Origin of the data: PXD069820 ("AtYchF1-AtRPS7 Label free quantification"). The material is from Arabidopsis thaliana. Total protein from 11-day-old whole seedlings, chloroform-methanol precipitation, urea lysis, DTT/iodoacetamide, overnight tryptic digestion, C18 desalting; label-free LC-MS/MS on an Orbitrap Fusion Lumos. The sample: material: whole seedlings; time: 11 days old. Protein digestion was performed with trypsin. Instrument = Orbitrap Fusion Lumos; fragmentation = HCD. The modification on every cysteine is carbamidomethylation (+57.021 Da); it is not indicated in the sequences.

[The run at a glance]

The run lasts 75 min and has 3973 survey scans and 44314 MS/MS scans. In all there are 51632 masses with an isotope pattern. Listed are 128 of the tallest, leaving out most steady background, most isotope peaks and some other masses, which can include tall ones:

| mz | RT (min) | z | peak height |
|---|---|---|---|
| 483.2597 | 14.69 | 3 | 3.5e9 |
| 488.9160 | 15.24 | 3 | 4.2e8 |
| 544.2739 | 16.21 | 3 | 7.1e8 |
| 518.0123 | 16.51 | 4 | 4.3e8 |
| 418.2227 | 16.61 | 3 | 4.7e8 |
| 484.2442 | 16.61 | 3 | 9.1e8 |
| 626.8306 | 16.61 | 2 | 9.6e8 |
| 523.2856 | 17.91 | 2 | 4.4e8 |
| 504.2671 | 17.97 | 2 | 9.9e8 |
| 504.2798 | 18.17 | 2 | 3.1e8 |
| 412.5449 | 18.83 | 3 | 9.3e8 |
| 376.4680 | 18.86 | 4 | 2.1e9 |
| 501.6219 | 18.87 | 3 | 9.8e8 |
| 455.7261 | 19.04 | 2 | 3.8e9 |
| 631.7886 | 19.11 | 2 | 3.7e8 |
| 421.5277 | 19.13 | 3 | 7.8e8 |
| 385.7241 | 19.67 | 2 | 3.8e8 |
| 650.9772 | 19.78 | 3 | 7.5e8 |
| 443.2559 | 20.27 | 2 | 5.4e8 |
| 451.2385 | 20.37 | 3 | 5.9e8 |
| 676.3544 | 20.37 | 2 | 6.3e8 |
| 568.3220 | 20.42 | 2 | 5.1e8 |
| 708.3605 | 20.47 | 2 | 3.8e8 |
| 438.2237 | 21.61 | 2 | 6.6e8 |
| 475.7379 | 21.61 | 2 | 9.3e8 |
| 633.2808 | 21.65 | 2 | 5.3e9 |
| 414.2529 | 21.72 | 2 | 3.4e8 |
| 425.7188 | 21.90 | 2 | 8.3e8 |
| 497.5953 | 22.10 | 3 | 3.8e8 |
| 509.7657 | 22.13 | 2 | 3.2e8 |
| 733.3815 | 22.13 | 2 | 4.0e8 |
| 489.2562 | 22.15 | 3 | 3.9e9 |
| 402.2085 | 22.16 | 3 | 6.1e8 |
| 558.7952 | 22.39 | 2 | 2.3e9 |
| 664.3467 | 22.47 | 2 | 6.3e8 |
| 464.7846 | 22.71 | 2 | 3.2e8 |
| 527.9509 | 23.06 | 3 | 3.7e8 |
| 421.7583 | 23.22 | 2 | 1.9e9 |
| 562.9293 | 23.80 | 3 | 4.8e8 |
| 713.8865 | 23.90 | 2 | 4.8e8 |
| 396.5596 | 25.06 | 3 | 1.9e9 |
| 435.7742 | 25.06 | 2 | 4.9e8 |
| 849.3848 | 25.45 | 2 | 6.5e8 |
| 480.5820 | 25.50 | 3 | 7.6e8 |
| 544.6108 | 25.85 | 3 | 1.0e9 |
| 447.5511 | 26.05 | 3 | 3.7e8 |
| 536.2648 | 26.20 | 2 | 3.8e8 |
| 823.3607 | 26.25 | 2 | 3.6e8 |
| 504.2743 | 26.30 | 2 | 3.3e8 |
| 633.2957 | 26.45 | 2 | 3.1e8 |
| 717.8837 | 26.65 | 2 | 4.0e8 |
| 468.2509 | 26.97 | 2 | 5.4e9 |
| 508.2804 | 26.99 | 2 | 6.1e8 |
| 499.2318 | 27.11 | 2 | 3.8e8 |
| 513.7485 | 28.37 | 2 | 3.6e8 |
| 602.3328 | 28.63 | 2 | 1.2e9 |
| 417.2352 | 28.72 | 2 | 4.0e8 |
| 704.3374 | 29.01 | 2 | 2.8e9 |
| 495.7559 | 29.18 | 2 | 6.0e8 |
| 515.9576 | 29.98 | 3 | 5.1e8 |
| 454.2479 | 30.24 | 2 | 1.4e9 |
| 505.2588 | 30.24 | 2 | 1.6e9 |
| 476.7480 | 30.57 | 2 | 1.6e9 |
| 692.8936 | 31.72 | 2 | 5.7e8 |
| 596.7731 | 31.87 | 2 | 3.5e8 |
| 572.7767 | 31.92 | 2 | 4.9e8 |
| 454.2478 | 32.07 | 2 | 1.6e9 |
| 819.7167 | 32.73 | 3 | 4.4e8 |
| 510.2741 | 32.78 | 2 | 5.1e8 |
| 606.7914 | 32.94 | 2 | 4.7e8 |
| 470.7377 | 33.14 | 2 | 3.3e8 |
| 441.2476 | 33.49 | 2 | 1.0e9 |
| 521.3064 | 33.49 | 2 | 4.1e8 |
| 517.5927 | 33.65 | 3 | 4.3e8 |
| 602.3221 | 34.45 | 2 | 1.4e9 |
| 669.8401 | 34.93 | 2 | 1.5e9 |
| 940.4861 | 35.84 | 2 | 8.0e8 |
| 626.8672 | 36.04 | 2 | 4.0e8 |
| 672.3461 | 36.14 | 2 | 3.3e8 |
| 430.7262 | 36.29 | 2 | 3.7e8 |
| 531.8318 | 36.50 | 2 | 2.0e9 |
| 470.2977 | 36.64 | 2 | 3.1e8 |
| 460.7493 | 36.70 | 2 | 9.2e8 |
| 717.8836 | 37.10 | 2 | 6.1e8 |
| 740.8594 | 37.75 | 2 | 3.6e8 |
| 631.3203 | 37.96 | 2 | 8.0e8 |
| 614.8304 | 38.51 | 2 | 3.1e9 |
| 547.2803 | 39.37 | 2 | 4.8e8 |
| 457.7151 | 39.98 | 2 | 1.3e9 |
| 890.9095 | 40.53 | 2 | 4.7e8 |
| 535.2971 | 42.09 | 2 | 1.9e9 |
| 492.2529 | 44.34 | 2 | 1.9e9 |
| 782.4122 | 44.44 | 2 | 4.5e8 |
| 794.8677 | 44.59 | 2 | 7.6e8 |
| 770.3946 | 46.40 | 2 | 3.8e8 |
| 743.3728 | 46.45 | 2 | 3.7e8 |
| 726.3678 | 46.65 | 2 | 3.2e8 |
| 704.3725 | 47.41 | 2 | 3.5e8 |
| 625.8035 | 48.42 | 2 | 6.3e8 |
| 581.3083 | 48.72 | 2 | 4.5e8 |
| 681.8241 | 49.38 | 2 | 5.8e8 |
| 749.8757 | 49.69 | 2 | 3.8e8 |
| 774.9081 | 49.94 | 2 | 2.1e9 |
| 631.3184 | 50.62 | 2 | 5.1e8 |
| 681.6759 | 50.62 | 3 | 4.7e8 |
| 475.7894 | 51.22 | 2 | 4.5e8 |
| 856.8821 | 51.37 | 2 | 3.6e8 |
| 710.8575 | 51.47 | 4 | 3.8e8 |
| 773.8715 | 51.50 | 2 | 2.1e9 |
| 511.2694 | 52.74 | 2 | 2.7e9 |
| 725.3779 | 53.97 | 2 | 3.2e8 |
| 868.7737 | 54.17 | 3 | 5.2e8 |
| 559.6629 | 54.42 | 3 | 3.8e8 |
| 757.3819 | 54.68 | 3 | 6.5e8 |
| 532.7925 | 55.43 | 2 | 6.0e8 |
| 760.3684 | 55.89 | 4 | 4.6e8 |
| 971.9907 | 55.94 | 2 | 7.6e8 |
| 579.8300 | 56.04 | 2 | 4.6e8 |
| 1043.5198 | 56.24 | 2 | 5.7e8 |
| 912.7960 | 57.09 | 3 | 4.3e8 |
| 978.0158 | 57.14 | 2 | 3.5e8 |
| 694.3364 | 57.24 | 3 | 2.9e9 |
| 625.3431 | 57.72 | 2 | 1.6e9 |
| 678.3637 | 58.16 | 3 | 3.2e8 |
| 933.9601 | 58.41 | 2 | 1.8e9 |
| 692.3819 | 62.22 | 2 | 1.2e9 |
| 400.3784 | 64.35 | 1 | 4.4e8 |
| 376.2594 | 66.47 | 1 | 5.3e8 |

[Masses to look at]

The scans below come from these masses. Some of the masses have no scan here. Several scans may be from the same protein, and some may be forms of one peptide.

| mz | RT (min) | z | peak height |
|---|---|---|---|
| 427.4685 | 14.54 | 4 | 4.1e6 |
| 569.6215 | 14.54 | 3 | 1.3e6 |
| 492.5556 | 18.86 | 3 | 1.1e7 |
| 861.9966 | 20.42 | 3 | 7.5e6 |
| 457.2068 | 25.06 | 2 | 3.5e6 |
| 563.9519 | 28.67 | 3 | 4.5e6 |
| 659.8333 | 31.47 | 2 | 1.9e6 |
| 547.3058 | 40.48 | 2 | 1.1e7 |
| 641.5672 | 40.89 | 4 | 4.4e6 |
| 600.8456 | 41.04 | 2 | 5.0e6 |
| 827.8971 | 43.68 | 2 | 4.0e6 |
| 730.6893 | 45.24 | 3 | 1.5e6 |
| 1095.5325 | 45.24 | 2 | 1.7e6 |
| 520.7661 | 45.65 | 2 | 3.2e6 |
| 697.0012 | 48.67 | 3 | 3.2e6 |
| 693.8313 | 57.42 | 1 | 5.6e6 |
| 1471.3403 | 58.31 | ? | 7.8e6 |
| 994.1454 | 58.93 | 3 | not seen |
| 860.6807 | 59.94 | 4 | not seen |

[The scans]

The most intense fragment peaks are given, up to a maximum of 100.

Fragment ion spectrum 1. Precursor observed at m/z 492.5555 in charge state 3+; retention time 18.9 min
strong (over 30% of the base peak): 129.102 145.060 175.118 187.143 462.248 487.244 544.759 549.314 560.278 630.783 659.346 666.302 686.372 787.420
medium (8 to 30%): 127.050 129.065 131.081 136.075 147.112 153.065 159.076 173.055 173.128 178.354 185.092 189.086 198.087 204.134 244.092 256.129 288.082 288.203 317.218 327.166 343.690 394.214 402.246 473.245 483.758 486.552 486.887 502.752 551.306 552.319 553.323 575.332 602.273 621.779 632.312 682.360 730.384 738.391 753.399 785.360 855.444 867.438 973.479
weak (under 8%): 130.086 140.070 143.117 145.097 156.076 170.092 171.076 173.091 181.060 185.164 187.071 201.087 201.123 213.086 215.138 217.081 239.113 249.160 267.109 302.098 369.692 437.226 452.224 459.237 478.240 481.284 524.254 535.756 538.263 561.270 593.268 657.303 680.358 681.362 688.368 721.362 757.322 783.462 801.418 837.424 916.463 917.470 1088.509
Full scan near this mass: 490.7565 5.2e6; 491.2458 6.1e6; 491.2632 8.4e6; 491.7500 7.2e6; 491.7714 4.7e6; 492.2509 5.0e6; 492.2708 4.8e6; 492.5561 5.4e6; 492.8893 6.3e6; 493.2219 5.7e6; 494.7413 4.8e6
First choice: GSAGDDGETHFNLR (near certain, 99%)
Annotated peaks:
mz,ion
127.050,b2-18
129.065,AG internal
131.081,SA-28 internal
145.060,b2
159.076,SA internal
173.055,GD internal
175.118,y1
187.071,GE internal
198.087,b3-18
239.113,TH internal
244.092,AGD internal
288.082,GDD internal
288.203,y2
302.098,DGE internal
343.690,y5^2+
394.214,y6^2+
402.246,y3
478.240,y8-18^2+
486.552,prec-18^3+
486.887,prec-18^3+ iso1
487.244,y8^2+
535.756,y9-18^2+
544.759,y9^2+
549.314,y4
593.268,y10-18^2+
602.273,y10^2+
621.779,y11-18^2+
630.783,y11^2+
657.303,y12-18^2+
666.302,y12^2+
686.372,y5
787.420,y6
916.463,y7
973.479,y8
1088.509,y9
Looks chimeric with: TLKEHEYIGMVR, charge 3, m/z 492.59; its peaks: b2 215.138, y4 462.248, y5 575.332, y6 738.391, y7 867.438

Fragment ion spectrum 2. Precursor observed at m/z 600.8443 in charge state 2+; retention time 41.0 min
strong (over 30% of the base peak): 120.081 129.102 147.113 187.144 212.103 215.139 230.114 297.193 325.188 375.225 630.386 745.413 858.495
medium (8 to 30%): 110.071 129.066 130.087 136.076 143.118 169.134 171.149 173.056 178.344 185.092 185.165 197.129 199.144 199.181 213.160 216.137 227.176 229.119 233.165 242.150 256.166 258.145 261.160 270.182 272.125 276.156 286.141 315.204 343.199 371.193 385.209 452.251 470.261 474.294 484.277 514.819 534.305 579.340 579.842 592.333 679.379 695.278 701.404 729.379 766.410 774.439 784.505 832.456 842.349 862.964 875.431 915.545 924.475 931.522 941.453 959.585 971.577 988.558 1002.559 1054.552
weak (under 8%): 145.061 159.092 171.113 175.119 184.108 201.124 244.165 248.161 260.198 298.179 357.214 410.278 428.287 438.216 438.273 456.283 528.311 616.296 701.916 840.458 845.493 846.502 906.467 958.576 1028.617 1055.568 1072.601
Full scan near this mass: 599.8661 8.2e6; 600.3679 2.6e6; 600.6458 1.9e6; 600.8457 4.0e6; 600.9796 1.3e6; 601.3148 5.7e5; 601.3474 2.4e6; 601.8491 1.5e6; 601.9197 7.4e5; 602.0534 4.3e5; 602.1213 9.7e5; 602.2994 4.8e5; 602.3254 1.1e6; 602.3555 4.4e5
First choice: [Carbamyl]-EIMGRPITLK (toss-up, 40%); else GATLNELIELK (long shot, 15%); else none of these (toss-up, 45%)
Annotated peaks (best match):
mz,ion
129.102,y1-18
130.087,y1-17
145.061,a1
147.113,y1
173.056,b1
258.145,a2
260.198,y2
286.141,b2
514.819,y9^2+
592.333,prec-17^2+
784.505,y7
915.545,y8

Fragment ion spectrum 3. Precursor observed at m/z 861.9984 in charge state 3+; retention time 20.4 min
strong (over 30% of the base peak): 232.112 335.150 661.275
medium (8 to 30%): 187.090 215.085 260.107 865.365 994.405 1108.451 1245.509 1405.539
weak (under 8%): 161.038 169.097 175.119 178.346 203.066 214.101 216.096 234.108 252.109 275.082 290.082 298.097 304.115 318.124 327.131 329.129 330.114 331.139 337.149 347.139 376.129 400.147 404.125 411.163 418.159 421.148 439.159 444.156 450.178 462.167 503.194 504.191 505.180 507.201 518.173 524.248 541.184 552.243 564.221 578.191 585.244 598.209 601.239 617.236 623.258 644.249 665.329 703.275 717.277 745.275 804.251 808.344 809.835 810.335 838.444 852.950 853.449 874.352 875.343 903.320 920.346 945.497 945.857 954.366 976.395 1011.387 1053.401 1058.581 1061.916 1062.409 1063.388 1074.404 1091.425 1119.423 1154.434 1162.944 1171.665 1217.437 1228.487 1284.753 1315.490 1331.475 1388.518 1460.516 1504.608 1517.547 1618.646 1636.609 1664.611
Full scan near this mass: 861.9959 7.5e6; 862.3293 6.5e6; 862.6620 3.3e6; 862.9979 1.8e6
First choice: CVSDTNCENVCHNEGFPGGDCR (near certain, 99%)
Annotated peaks:
mz,ion
175.119,y1
203.066,SD internal
232.112,a2
252.109,HN internal
260.107,b2
275.082,NC internal
290.082,CE internal
298.097,CH internal
304.115,SDT internal
318.124,y2-17
327.131,PGGD internal
329.129,b3-18
331.139,y6^2+
335.150,y2
347.139,b3
376.129,TNC internal
404.125,NCE internal
418.159,SDTN internal
444.156,b4-18
450.178,y3
462.167,b4
503.194,CENV internal
507.201,y4
541.184,CHNE internal
564.221,y5
623.258,y11^2+
644.249,y6-17
661.275,y6
703.275,y12^2+
808.344,y7
809.835,y14^2+
810.335,y14^2+ iso1
865.365,y8
874.352,y15^2+
945.857,y16-17^2+
954.366,y16^2+
976.395,y9-18
994.405,y9
1011.387,y17^2+
1053.401,y18-17^2+
1061.916,y18^2+
1062.409,y18^2+ iso1
1091.425,y10-17
1108.451,y10
1119.423,y19^2+
1154.434,y20-17^2+
1162.944,y20^2+
1228.487,y11-17
1245.509,y11
1388.518,y12-17
1405.539,y12
1504.608,y13
1618.646,y14

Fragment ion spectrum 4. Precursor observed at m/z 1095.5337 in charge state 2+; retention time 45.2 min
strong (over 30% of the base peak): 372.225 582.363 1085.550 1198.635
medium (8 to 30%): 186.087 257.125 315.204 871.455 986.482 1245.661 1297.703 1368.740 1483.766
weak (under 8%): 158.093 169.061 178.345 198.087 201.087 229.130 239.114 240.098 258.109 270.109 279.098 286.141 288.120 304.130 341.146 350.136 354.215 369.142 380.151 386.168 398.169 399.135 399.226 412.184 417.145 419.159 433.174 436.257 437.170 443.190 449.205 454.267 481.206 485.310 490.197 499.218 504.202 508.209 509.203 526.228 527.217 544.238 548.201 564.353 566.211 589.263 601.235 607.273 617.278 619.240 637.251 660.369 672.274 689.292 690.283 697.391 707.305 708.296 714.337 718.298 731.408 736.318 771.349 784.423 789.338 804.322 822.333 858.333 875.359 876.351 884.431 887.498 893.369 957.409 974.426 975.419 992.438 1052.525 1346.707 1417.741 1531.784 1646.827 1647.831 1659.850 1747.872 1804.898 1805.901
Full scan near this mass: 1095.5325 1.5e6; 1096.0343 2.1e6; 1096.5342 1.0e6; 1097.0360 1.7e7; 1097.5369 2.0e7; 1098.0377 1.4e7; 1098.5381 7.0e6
First choice: NAAEGTYDAVIVDSSDPIGPAK (near certain, 99%)
Annotated peaks:
mz,ion
158.093,a2
169.061,b2-17
186.087,b2
201.087,AE internal
229.130,a3
239.114,b3-18
240.098,b3-17
257.125,b3
258.109,AEG internal
270.109,EGT-18 internal
279.098,YD internal
286.141,DAV internal
288.120,EGT internal
315.204,y3
350.136,YDA internal
354.215,y4-18
369.142,b4-17
372.225,y4
386.168,b4
399.226,DAVI internal
436.257,PIGPA internal
437.170,GTYD internal
443.190,b5
449.205,YDAV internal
485.310,y5
526.228,b6-18
544.238,b6
582.363,y6
689.292,b7-18
697.391,y7
707.305,b7
784.423,y8
804.322,b8-18
822.333,b8
871.455,y9
875.359,b9-18
893.369,b9
974.426,b10-18
986.482,y10
992.438,b10
1085.550,y11
1198.635,y12
1297.703,y13
1368.740,y14
1483.766,y15
1646.827,y16
1647.831,y16 iso1
1747.872,y17
1804.898,y18
1805.901,y18 iso1

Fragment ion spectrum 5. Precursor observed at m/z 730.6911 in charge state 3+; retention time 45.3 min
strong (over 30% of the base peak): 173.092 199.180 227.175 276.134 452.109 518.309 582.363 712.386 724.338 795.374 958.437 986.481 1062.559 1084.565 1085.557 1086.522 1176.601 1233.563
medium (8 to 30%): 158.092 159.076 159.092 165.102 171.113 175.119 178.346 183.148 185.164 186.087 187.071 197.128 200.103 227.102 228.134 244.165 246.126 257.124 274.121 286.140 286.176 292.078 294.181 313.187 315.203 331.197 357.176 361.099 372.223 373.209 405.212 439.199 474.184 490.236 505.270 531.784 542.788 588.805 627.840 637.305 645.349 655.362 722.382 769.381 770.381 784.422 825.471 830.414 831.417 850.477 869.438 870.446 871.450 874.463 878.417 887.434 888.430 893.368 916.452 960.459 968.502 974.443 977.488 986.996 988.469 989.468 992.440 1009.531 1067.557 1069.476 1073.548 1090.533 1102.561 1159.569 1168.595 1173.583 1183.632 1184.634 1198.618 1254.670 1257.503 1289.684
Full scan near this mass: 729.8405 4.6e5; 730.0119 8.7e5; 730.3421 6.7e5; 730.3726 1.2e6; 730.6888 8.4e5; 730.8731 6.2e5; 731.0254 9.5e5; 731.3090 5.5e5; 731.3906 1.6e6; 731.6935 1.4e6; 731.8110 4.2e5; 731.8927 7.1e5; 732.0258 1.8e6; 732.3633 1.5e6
Same neutral mass as scan 4, at another charge and at about the same time. Recurring here: scan 4's y3, y4, y6, y8, y9, y10, y11 and y12.
First choice: NAAEGTYDAVIVDSSDPIGPAK (near certain, 99%)
Annotated peaks:
mz,ion
158.092,a2
186.087,b2
257.124,b3
315.203,y3
372.223,y4
582.363,y6
784.422,y8
871.450,y9
893.368,b9
986.481,y10
992.440,b10
1067.557,y11-18
1085.557,y11
1198.618,y12
Looks chimeric with: LIFQYASFNNSR, charge 2, m/z 730.37; its peaks: y1 175.119, b2 227.175, y4 490.236, y5 637.305, y6 724.338, y7 795.374, y8 958.437, y10 1233.563

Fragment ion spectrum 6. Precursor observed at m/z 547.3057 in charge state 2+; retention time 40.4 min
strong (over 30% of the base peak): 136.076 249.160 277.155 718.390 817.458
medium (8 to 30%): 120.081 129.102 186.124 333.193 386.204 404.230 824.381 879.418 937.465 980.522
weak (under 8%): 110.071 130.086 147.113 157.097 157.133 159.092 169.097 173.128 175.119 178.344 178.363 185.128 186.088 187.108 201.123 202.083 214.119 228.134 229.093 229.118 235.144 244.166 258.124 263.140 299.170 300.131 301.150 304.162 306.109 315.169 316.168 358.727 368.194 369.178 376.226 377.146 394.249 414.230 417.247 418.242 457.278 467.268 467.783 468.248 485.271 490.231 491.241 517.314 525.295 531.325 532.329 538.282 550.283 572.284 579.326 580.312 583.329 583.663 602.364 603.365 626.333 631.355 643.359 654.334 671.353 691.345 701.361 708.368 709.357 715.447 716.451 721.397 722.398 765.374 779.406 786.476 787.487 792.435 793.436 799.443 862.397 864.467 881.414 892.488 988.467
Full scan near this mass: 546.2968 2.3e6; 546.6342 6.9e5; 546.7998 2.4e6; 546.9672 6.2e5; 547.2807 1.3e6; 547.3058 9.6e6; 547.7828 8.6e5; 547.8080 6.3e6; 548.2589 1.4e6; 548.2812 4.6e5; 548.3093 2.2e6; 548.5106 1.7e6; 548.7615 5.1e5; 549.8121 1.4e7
First choice: LYVSNLAWK (near certain, 99%)
Annotated peaks:
mz,ion
129.102,y1-18
130.086,y1-17
136.076,immonium Y
147.113,y1
157.133,LA-28 internal
159.092,immonium W
169.097,VS-18 internal
185.128,LA internal
187.108,VS internal
202.083,SN internal
228.134,NL internal
235.144,YV-28 internal
249.160,a2
258.124,AW internal
263.140,YV internal
277.155,b2
299.170,NLA internal
301.150,VSN internal
315.169,SNL internal
316.168,y2-17
333.193,y2
376.226,b3
386.204,SNLA internal
404.230,y3
517.314,y4
631.355,y5
701.361,y6-17
718.390,y6
799.443,y7-18
817.458,y7
980.522,y8

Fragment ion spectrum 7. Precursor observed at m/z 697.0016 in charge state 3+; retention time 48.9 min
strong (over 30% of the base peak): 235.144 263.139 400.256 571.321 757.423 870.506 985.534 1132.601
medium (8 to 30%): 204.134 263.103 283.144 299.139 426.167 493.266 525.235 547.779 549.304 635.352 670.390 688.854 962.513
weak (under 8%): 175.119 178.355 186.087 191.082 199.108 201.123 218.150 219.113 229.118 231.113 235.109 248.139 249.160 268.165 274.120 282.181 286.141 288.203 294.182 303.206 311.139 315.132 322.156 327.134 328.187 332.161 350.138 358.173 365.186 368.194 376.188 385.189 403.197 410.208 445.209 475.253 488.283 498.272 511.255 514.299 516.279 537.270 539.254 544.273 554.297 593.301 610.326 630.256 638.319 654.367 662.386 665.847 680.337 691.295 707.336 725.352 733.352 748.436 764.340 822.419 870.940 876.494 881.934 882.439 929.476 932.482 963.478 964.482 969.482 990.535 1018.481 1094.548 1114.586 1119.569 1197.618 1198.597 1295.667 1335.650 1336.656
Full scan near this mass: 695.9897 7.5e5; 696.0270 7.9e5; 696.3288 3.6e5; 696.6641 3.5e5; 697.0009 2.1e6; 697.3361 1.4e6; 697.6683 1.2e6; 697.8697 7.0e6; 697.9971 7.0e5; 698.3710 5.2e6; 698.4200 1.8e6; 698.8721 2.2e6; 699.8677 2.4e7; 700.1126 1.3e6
First choice: YYNAEIHSAAFCLPSFAK (very likely, 90%)
Annotated peaks:
mz,ion
201.123,y2-17
218.150,y2
299.139,a2
327.134,b2
403.197,y7-17^2+
525.235,b9^2+
549.304,y5
662.386,y6
822.419,y7
881.934,y16^2+
882.439,y16^2+ iso1
969.482,y8
1198.597,y11
1335.650,y12
1336.656,y12 iso1
Looks chimeric with: VYFDISVGNPVGK, charge 2, m/z 697.87; its peaks: y2 204.134, b2 263.139, y4 400.256, b3 410.208, y5 514.299, y6 571.321, b5 638.319, y7 670.390, b6 725.352, y8 757.423, y9 870.506, y10 985.534, y11 1132.601, y12 1295.667

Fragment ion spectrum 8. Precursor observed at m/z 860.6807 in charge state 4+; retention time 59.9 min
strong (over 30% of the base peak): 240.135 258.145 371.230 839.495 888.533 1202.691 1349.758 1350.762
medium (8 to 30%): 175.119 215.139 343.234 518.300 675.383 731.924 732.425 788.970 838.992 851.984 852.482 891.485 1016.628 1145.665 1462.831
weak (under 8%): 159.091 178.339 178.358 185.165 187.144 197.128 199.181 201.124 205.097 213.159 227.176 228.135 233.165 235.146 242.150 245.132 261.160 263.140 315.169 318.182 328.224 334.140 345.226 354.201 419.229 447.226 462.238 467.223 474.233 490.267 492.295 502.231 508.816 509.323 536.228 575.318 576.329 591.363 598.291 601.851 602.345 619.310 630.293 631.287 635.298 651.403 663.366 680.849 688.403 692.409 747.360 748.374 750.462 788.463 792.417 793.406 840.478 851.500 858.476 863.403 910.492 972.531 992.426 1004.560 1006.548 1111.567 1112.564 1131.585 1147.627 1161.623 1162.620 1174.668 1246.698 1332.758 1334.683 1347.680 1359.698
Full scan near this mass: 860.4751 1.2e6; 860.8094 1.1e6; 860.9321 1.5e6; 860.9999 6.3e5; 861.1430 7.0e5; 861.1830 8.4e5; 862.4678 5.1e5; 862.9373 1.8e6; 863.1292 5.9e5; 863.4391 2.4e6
First choice: ALRPGGVVCTQAESLWLHMDIIEDIVSNCR (very likely, 90%)
Annotated peaks:
mz,ion
159.091,immonium W
175.119,y1
536.228,y4
635.298,y5
651.403,b7
748.374,y6
750.462,b8
863.403,y7
910.492,b9
1111.567,b20^2+

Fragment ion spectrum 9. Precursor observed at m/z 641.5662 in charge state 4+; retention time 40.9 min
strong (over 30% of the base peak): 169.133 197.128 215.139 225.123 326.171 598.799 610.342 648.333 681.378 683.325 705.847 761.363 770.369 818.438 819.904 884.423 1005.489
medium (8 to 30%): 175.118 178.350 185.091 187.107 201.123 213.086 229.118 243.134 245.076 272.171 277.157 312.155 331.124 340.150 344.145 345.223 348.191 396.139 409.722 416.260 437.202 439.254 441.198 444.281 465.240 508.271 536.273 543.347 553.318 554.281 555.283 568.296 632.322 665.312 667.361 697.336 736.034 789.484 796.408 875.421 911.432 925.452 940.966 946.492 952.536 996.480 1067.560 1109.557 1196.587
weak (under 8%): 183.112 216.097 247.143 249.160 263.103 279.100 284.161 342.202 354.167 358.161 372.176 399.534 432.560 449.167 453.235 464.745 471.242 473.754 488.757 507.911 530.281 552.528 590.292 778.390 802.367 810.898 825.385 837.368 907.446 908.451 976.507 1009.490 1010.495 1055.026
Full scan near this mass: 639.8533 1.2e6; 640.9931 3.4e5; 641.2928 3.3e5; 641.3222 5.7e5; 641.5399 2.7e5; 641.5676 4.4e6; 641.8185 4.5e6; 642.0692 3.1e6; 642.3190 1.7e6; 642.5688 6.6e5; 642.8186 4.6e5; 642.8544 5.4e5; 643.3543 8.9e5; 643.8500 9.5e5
First choice: ELDPVELEVEDVSYQHAGHAAVR (near certain, 99%)
Annotated peaks:
mz,ion
169.133,PV-28 internal
175.118,y1
185.091,DP-28 internal
187.107,VS internal
197.128,PV internal
201.123,LD-28 internal
213.086,DP internal
215.139,a2
225.123,b2-18
229.118,LD internal
243.134,b2
245.076,ED internal
312.155,DPV internal
326.171,LDP internal
340.150,b3-18
342.202,VEL internal
344.145,VED internal
345.223,y3
354.167,ELE-18 internal
358.161,b3
372.176,ELE internal
399.534,y11^3+
409.722,y8^2+
416.260,y4
432.560,y12^3+
437.202,b4-18
439.254,PVEL internal
441.198,DPVE internal
465.240,y9-17^2+
471.242,VELE internal
473.754,y9^2+
536.273,b5-18
553.318,y5
554.281,b5
555.283,y10^2+
568.296,PVELE internal
590.292,y11-17^2+
598.799,y11^2+
610.342,y6
648.333,y12^2+
665.312,b6-18
667.361,PVELEV internal
681.378,y7
683.325,b6
697.336,y13-17^2+
705.847,y13^2+
736.034,y20^3+
761.363,y14-18^2+
770.369,y14^2+
778.390,b7-18
796.408,b7
810.898,y15-18^2+
818.438,y8
819.904,y15^2+
875.421,y16-18^2+
884.423,y16^2+
907.446,b8-18
908.451,b8-18 iso1
925.452,b8
940.966,y17^2+
946.492,y9
996.480,y18-18^2+
1005.489,y18^2+
1055.026,y19^2+
1109.557,y10
1196.587,y11

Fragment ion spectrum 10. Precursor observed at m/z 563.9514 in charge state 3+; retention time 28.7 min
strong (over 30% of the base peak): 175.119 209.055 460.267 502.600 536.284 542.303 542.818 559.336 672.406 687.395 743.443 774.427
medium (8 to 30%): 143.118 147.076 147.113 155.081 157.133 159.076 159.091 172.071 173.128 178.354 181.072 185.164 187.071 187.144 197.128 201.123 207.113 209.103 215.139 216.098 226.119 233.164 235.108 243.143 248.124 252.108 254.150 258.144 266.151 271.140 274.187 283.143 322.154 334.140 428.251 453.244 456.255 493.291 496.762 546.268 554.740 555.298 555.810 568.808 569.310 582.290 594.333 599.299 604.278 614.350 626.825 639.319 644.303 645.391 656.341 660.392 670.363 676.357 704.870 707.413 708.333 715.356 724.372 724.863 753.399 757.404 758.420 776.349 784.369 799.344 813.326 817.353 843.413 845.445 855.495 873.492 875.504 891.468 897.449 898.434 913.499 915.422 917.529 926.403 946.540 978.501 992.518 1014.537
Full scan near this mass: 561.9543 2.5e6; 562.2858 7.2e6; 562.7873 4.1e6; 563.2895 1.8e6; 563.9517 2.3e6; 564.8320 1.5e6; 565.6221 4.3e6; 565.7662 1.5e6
First choice: ENKVEGCVSQVWVR (near certain, 99%)
Annotated peaks:
mz,ion
159.091,immonium W
175.119,y1
216.098,a2
274.187,y2
428.251,y7-18^2+
453.244,b4-18
460.267,y3
559.336,y4
582.290,b5-18
670.363,y5-17
687.395,y5
757.404,y6-17
774.427,y6
799.344,b7-18
817.353,b7
873.492,y7

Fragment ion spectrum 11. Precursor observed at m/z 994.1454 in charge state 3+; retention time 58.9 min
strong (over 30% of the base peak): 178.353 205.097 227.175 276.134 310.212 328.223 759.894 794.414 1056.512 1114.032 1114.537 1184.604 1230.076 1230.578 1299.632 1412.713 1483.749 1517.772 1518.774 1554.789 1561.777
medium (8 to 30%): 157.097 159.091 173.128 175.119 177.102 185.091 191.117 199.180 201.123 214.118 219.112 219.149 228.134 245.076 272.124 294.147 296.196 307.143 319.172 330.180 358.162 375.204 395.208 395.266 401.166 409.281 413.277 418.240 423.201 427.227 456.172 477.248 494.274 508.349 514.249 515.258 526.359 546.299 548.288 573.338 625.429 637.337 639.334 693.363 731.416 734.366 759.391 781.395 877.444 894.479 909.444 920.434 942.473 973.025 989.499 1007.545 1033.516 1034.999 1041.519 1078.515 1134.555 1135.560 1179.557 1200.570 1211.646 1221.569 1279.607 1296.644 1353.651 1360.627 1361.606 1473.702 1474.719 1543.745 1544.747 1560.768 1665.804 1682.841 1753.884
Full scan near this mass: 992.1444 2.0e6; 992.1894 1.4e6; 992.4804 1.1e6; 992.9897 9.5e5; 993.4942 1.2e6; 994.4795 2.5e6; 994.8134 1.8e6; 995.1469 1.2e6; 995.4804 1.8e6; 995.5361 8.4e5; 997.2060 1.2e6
First choice: GFAFVTMASGEEAQAAIDKFDTFQVSGR (near certain, 99%)
Annotated peaks:
mz,ion
175.119,y1
177.102,a2
205.097,b2
276.134,b3
319.172,y3
375.204,FQV internal
395.208,a4
418.240,y4
423.201,b4
546.299,y5
693.363,y6
794.414,y7
877.444,y16^2+
909.444,y8
1034.999,y19^2+
1056.512,y9
1078.515,y20^2+
1114.032,y21^2+
1114.537,y21^2+ iso1
1179.557,y22^2+
1184.604,y10
1221.569,y23-17^2+
1230.076,y23^2+
1230.578,y23^2+ iso1
1279.607,y24^2+
1299.632,y11
1412.713,y12
1483.749,y13
1554.789,y14
1682.841,y15
1753.884,y16

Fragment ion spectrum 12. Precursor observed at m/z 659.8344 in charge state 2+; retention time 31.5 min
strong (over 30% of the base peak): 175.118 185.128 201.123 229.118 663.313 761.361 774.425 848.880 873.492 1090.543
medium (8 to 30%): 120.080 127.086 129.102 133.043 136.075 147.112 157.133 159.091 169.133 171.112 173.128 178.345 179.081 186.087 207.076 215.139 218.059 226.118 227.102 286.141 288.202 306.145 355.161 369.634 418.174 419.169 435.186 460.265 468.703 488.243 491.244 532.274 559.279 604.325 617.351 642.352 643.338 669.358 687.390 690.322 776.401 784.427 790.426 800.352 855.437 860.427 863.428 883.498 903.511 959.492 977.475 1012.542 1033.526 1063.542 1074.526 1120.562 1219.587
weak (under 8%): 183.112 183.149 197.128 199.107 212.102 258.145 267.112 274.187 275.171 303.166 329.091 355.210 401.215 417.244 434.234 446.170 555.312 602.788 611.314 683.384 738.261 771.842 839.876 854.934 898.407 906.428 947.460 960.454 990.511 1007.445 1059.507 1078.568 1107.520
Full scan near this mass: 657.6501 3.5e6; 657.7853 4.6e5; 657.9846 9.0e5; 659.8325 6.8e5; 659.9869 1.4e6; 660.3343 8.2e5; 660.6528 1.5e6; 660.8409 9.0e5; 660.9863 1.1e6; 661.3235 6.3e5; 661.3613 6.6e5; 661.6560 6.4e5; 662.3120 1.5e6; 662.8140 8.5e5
Against scan 10, the neutral mass is about 371.18 Da lighter. Shared peaks include scan 10's y1, y2, y3, y5, y6 and y7. Moved by the same mass: that scan's b7 to 446.170 (b4 here).
First choice: VEGCVSQVWVR (near certain, 99%)
Annotated peaks:
mz,ion
133.043,immonium C(cam)
159.091,immonium W
175.118,y1
201.123,a2
229.118,b2
258.145,a3
274.187,y2
286.141,b3
418.174,a4
446.170,b4
460.265,y3
687.390,y5
774.425,y6
873.492,y7
1033.526,y8
1090.543,y9
1219.587,y10
Looks chimeric with: ALVPGCGGGHDVVAMASPER, charge 3, m/z 660.65; its peaks: b2 185.128, y3 401.215, y4 488.243, y5 559.279, y6 690.322, y7 761.361, y8 860.427, b10 906.428, y9 959.492, y10 1074.526

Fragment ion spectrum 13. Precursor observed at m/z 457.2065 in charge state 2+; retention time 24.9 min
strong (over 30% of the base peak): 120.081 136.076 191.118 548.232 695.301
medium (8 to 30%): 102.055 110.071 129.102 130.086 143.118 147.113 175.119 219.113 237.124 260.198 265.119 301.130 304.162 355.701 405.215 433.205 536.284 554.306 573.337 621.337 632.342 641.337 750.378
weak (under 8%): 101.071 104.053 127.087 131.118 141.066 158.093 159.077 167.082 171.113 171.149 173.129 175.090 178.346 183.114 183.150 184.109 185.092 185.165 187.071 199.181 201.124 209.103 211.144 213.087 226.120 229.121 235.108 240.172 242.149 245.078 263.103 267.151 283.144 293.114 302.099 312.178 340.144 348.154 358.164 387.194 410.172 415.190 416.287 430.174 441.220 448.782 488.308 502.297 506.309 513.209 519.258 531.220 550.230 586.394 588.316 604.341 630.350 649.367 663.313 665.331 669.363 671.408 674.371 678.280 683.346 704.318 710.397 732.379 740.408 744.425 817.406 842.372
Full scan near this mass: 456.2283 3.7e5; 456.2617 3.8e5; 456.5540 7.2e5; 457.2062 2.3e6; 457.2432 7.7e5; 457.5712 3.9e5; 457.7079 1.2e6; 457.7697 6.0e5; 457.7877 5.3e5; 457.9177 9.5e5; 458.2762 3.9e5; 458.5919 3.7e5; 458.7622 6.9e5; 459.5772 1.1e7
First choice: AFFDEER (near certain, 99%)
Annotated peaks:
mz,ion
102.055,immonium E
120.081,immonium F
158.093,y1-17
175.119,y1
191.118,a2
219.113,b2
235.108,FD-28 internal
245.078,DE internal
263.103,FD internal
304.162,y2
348.154,y5^2+
410.172,FFD internal
415.190,y3-18
433.205,y3
548.232,y4
678.280,y5-17
695.301,y5
842.372,y6
Looks chimeric with: KFDAGIVSLEHR, charge 3, m/z 457.92; its peaks: y2 312.178, y3 441.220, b5 519.258, y4 554.306, b6 632.342, y5 641.337, y6 740.408

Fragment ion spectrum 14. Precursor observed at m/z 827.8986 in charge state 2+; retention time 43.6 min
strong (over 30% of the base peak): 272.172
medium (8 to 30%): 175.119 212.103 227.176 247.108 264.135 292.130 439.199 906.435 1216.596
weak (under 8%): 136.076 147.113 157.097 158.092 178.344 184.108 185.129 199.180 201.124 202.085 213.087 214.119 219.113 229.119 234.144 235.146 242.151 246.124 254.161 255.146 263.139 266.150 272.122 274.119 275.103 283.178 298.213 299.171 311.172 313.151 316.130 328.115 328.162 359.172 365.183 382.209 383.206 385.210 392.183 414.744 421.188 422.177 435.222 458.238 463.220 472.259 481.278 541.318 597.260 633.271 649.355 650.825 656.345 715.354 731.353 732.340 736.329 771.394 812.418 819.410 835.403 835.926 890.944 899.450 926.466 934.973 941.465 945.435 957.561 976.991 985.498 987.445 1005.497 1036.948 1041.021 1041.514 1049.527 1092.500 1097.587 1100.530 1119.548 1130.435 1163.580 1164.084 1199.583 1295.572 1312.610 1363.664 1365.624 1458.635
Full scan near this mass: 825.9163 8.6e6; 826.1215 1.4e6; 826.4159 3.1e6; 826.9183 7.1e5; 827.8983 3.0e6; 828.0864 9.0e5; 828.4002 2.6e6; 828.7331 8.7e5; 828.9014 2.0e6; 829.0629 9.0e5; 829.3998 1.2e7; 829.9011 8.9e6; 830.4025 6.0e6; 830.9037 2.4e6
First choice: QYFPNVAVGYEDPR (near certain, 99%)
Annotated peaks:
mz,ion
136.076,immonium Y
157.097,VG internal
158.092,y1-17
175.119,y1
184.108,PN-28 internal
212.103,PN internal
213.087,DP internal
214.119,NV internal
254.161,y2-18
255.146,y2-17
264.135,a2
272.172,y2
274.119,b2-18
275.103,b2-17
292.130,b2
311.172,PNV internal
359.172,FPN internal
382.209,PNVA internal
421.188,b3-18
422.177,b3-17
439.199,b3
458.238,FPNV internal
481.278,PNVAV internal
633.271,b5-17
731.353,b6-18
732.340,b6-17
736.329,y6
835.403,y7
906.435,y8
1005.497,y9
1119.548,y10
1199.583,y11-17
1216.596,y11
1363.664,y12
1365.624,b12-18

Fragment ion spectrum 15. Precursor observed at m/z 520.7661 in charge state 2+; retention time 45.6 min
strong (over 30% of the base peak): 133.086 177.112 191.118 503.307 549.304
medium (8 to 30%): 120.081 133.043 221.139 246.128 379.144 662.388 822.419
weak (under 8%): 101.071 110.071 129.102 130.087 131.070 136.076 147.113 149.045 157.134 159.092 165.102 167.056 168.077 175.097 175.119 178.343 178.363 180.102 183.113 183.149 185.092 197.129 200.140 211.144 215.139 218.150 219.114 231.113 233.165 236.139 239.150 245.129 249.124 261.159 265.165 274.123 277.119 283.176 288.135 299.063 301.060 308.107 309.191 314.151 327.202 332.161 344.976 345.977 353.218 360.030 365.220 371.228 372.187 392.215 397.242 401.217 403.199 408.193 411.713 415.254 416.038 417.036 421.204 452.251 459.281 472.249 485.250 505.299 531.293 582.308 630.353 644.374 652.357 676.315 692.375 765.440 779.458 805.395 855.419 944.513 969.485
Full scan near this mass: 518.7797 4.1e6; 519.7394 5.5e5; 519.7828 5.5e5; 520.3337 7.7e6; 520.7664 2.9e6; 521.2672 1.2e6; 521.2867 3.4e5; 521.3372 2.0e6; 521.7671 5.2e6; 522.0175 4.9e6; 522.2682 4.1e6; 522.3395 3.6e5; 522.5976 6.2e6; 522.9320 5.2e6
Compared with scan 7, the neutral mass is about 1048.47 Da lighter. Recurring here: that scan's y2, y5, y6, y7 and y8.
First choice: AFCLPSFAK (near certain, 99%)
Annotated peaks:
mz,ion
120.081,immonium F
129.102,y1-18
130.087,y1-17
133.043,immonium C(cam)
147.113,y1
191.118,a2
200.140,y2-18
218.150,y2
219.114,b2
314.151,PSF-18 internal
332.161,PSF internal
365.220,y3
379.144,b3
403.199,y7-17^2+
411.713,y7^2+
452.251,y4
485.250,y8^2+
531.293,y5-18
549.304,y5
644.374,y6-18
662.388,y6
676.315,b6
805.395,y7-17
822.419,y7
969.485,y8

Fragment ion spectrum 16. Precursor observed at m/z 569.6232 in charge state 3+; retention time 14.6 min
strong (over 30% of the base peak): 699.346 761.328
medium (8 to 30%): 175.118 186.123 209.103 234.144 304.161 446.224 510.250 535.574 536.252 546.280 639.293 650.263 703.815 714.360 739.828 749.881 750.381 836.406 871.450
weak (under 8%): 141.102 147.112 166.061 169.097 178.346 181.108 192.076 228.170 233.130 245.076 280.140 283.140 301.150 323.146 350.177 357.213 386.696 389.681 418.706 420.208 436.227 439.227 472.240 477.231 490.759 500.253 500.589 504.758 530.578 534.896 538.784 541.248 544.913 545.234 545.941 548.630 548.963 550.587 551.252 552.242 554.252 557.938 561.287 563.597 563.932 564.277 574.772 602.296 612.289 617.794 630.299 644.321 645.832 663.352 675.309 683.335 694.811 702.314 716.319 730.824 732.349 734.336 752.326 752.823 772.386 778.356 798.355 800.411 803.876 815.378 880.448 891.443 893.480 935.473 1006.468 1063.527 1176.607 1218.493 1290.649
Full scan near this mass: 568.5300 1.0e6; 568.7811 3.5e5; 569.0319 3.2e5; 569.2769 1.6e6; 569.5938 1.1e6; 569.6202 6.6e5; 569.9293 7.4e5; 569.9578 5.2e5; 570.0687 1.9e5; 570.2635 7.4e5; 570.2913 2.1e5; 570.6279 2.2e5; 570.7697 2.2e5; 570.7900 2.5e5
First choice: AHAHNLQVHPYTYR (near certain, 99%)
Annotated peaks:
mz,ion
175.118,y1
181.108,a2
209.103,b2
280.140,b3
323.146,AHN internal
350.177,y5^2+
386.696,b7^2+
418.706,y6^2+
436.227,b8^2+
439.227,y3
500.253,y12^3+
500.589,y12^3+ iso1
504.758,b9^2+
545.941,y13^3+
546.280,y13^3+ iso1
602.296,y4
644.321,b6
645.832,y10^2+
699.346,y5
714.360,y11^2+
749.881,y12^2+
750.381,y12^2+ iso1
772.386,b7
836.406,y6
871.450,b8
935.473,y7
1063.527,y8
1176.607,y9
1290.649,y10

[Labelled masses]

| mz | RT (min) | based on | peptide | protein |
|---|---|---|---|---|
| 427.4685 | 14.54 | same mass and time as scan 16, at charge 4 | AHAHNLQVHPYTYR | GDPD5 |
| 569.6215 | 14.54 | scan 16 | AHAHNLQVHPYTYR | GDPD5 |
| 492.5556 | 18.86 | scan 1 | GSAGDDGETHFNLR | SUFE1 |
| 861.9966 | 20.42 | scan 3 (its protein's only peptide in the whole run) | CVSDTNCENVCHNEGFPGGDCR | PDF2.1 (rests on one peptide) |
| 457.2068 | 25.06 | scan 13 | AFFDEER | SUFE1 |
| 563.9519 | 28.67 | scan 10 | ENKVEGCVSQVWVR | SUFE1 |
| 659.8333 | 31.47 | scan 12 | VEGCVSQVWVR | SUFE1 |
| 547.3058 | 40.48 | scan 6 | LYVSNLAWK | RRM domain-containing protein (A0A178W0G5) |
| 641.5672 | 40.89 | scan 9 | ELDPVELEVEDVSYQHAGHAAVR | SUFE1 |
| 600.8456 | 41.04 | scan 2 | [Carbamyl]-EIMGRPITLK (only a guess) | RRM domain-containing protein (A0A178W0G5), if the peptide is right |
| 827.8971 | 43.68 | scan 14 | QYFPNVAVGYEDPR | SPDSYN2 |
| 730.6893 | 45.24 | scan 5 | NAAEGTYDAVIVDSSDPIGPAK | SPDSYN2 |
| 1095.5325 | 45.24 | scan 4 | NAAEGTYDAVIVDSSDPIGPAK | SPDSYN2 |
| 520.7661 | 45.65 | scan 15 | AFCLPSFAK | SPDSYN2 (or a close relative) |
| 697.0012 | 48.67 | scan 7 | YYNAEIHSAAFCLPSFAK | SPDSYN2 |
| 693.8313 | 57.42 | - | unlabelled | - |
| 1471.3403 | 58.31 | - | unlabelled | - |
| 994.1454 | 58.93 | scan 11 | GFAFVTMASGEEAQAAIDKFDTFQVSGR | RRM domain-containing protein (A0A178W0G5) |
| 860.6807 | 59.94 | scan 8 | ALRPGGVVCTQAESLWLHMDIIEDIVSNCR | SPDSYN2 (or a close relative) |

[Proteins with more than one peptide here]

- Scans 1, 9, 10, 12 and 13: 5 peptides of SufE-like protein 1, chloroplastic/mitochondrial (SUFE1, Q84W65). These scans cover residues 125-145 and 292-328 of its 371 residues.
- Scans 4, 5, 7, 8, 14 and 15: 5 peptides of Spermidine synthase 2 (SPDSYN2, O48661). These scans cover residues 166-179, 193-214, 228-257 and 315-332 of its 340 residues. 2 of the peptides could also come from a close relative.
- Scans 6 and 11: 2 peptides of RRM domain-containing protein (AXX17_At2g31980, A0A178W0G5). These scans cover residues 136-163 and 196-204 of its 308 residues. Scan 2 may belong here too.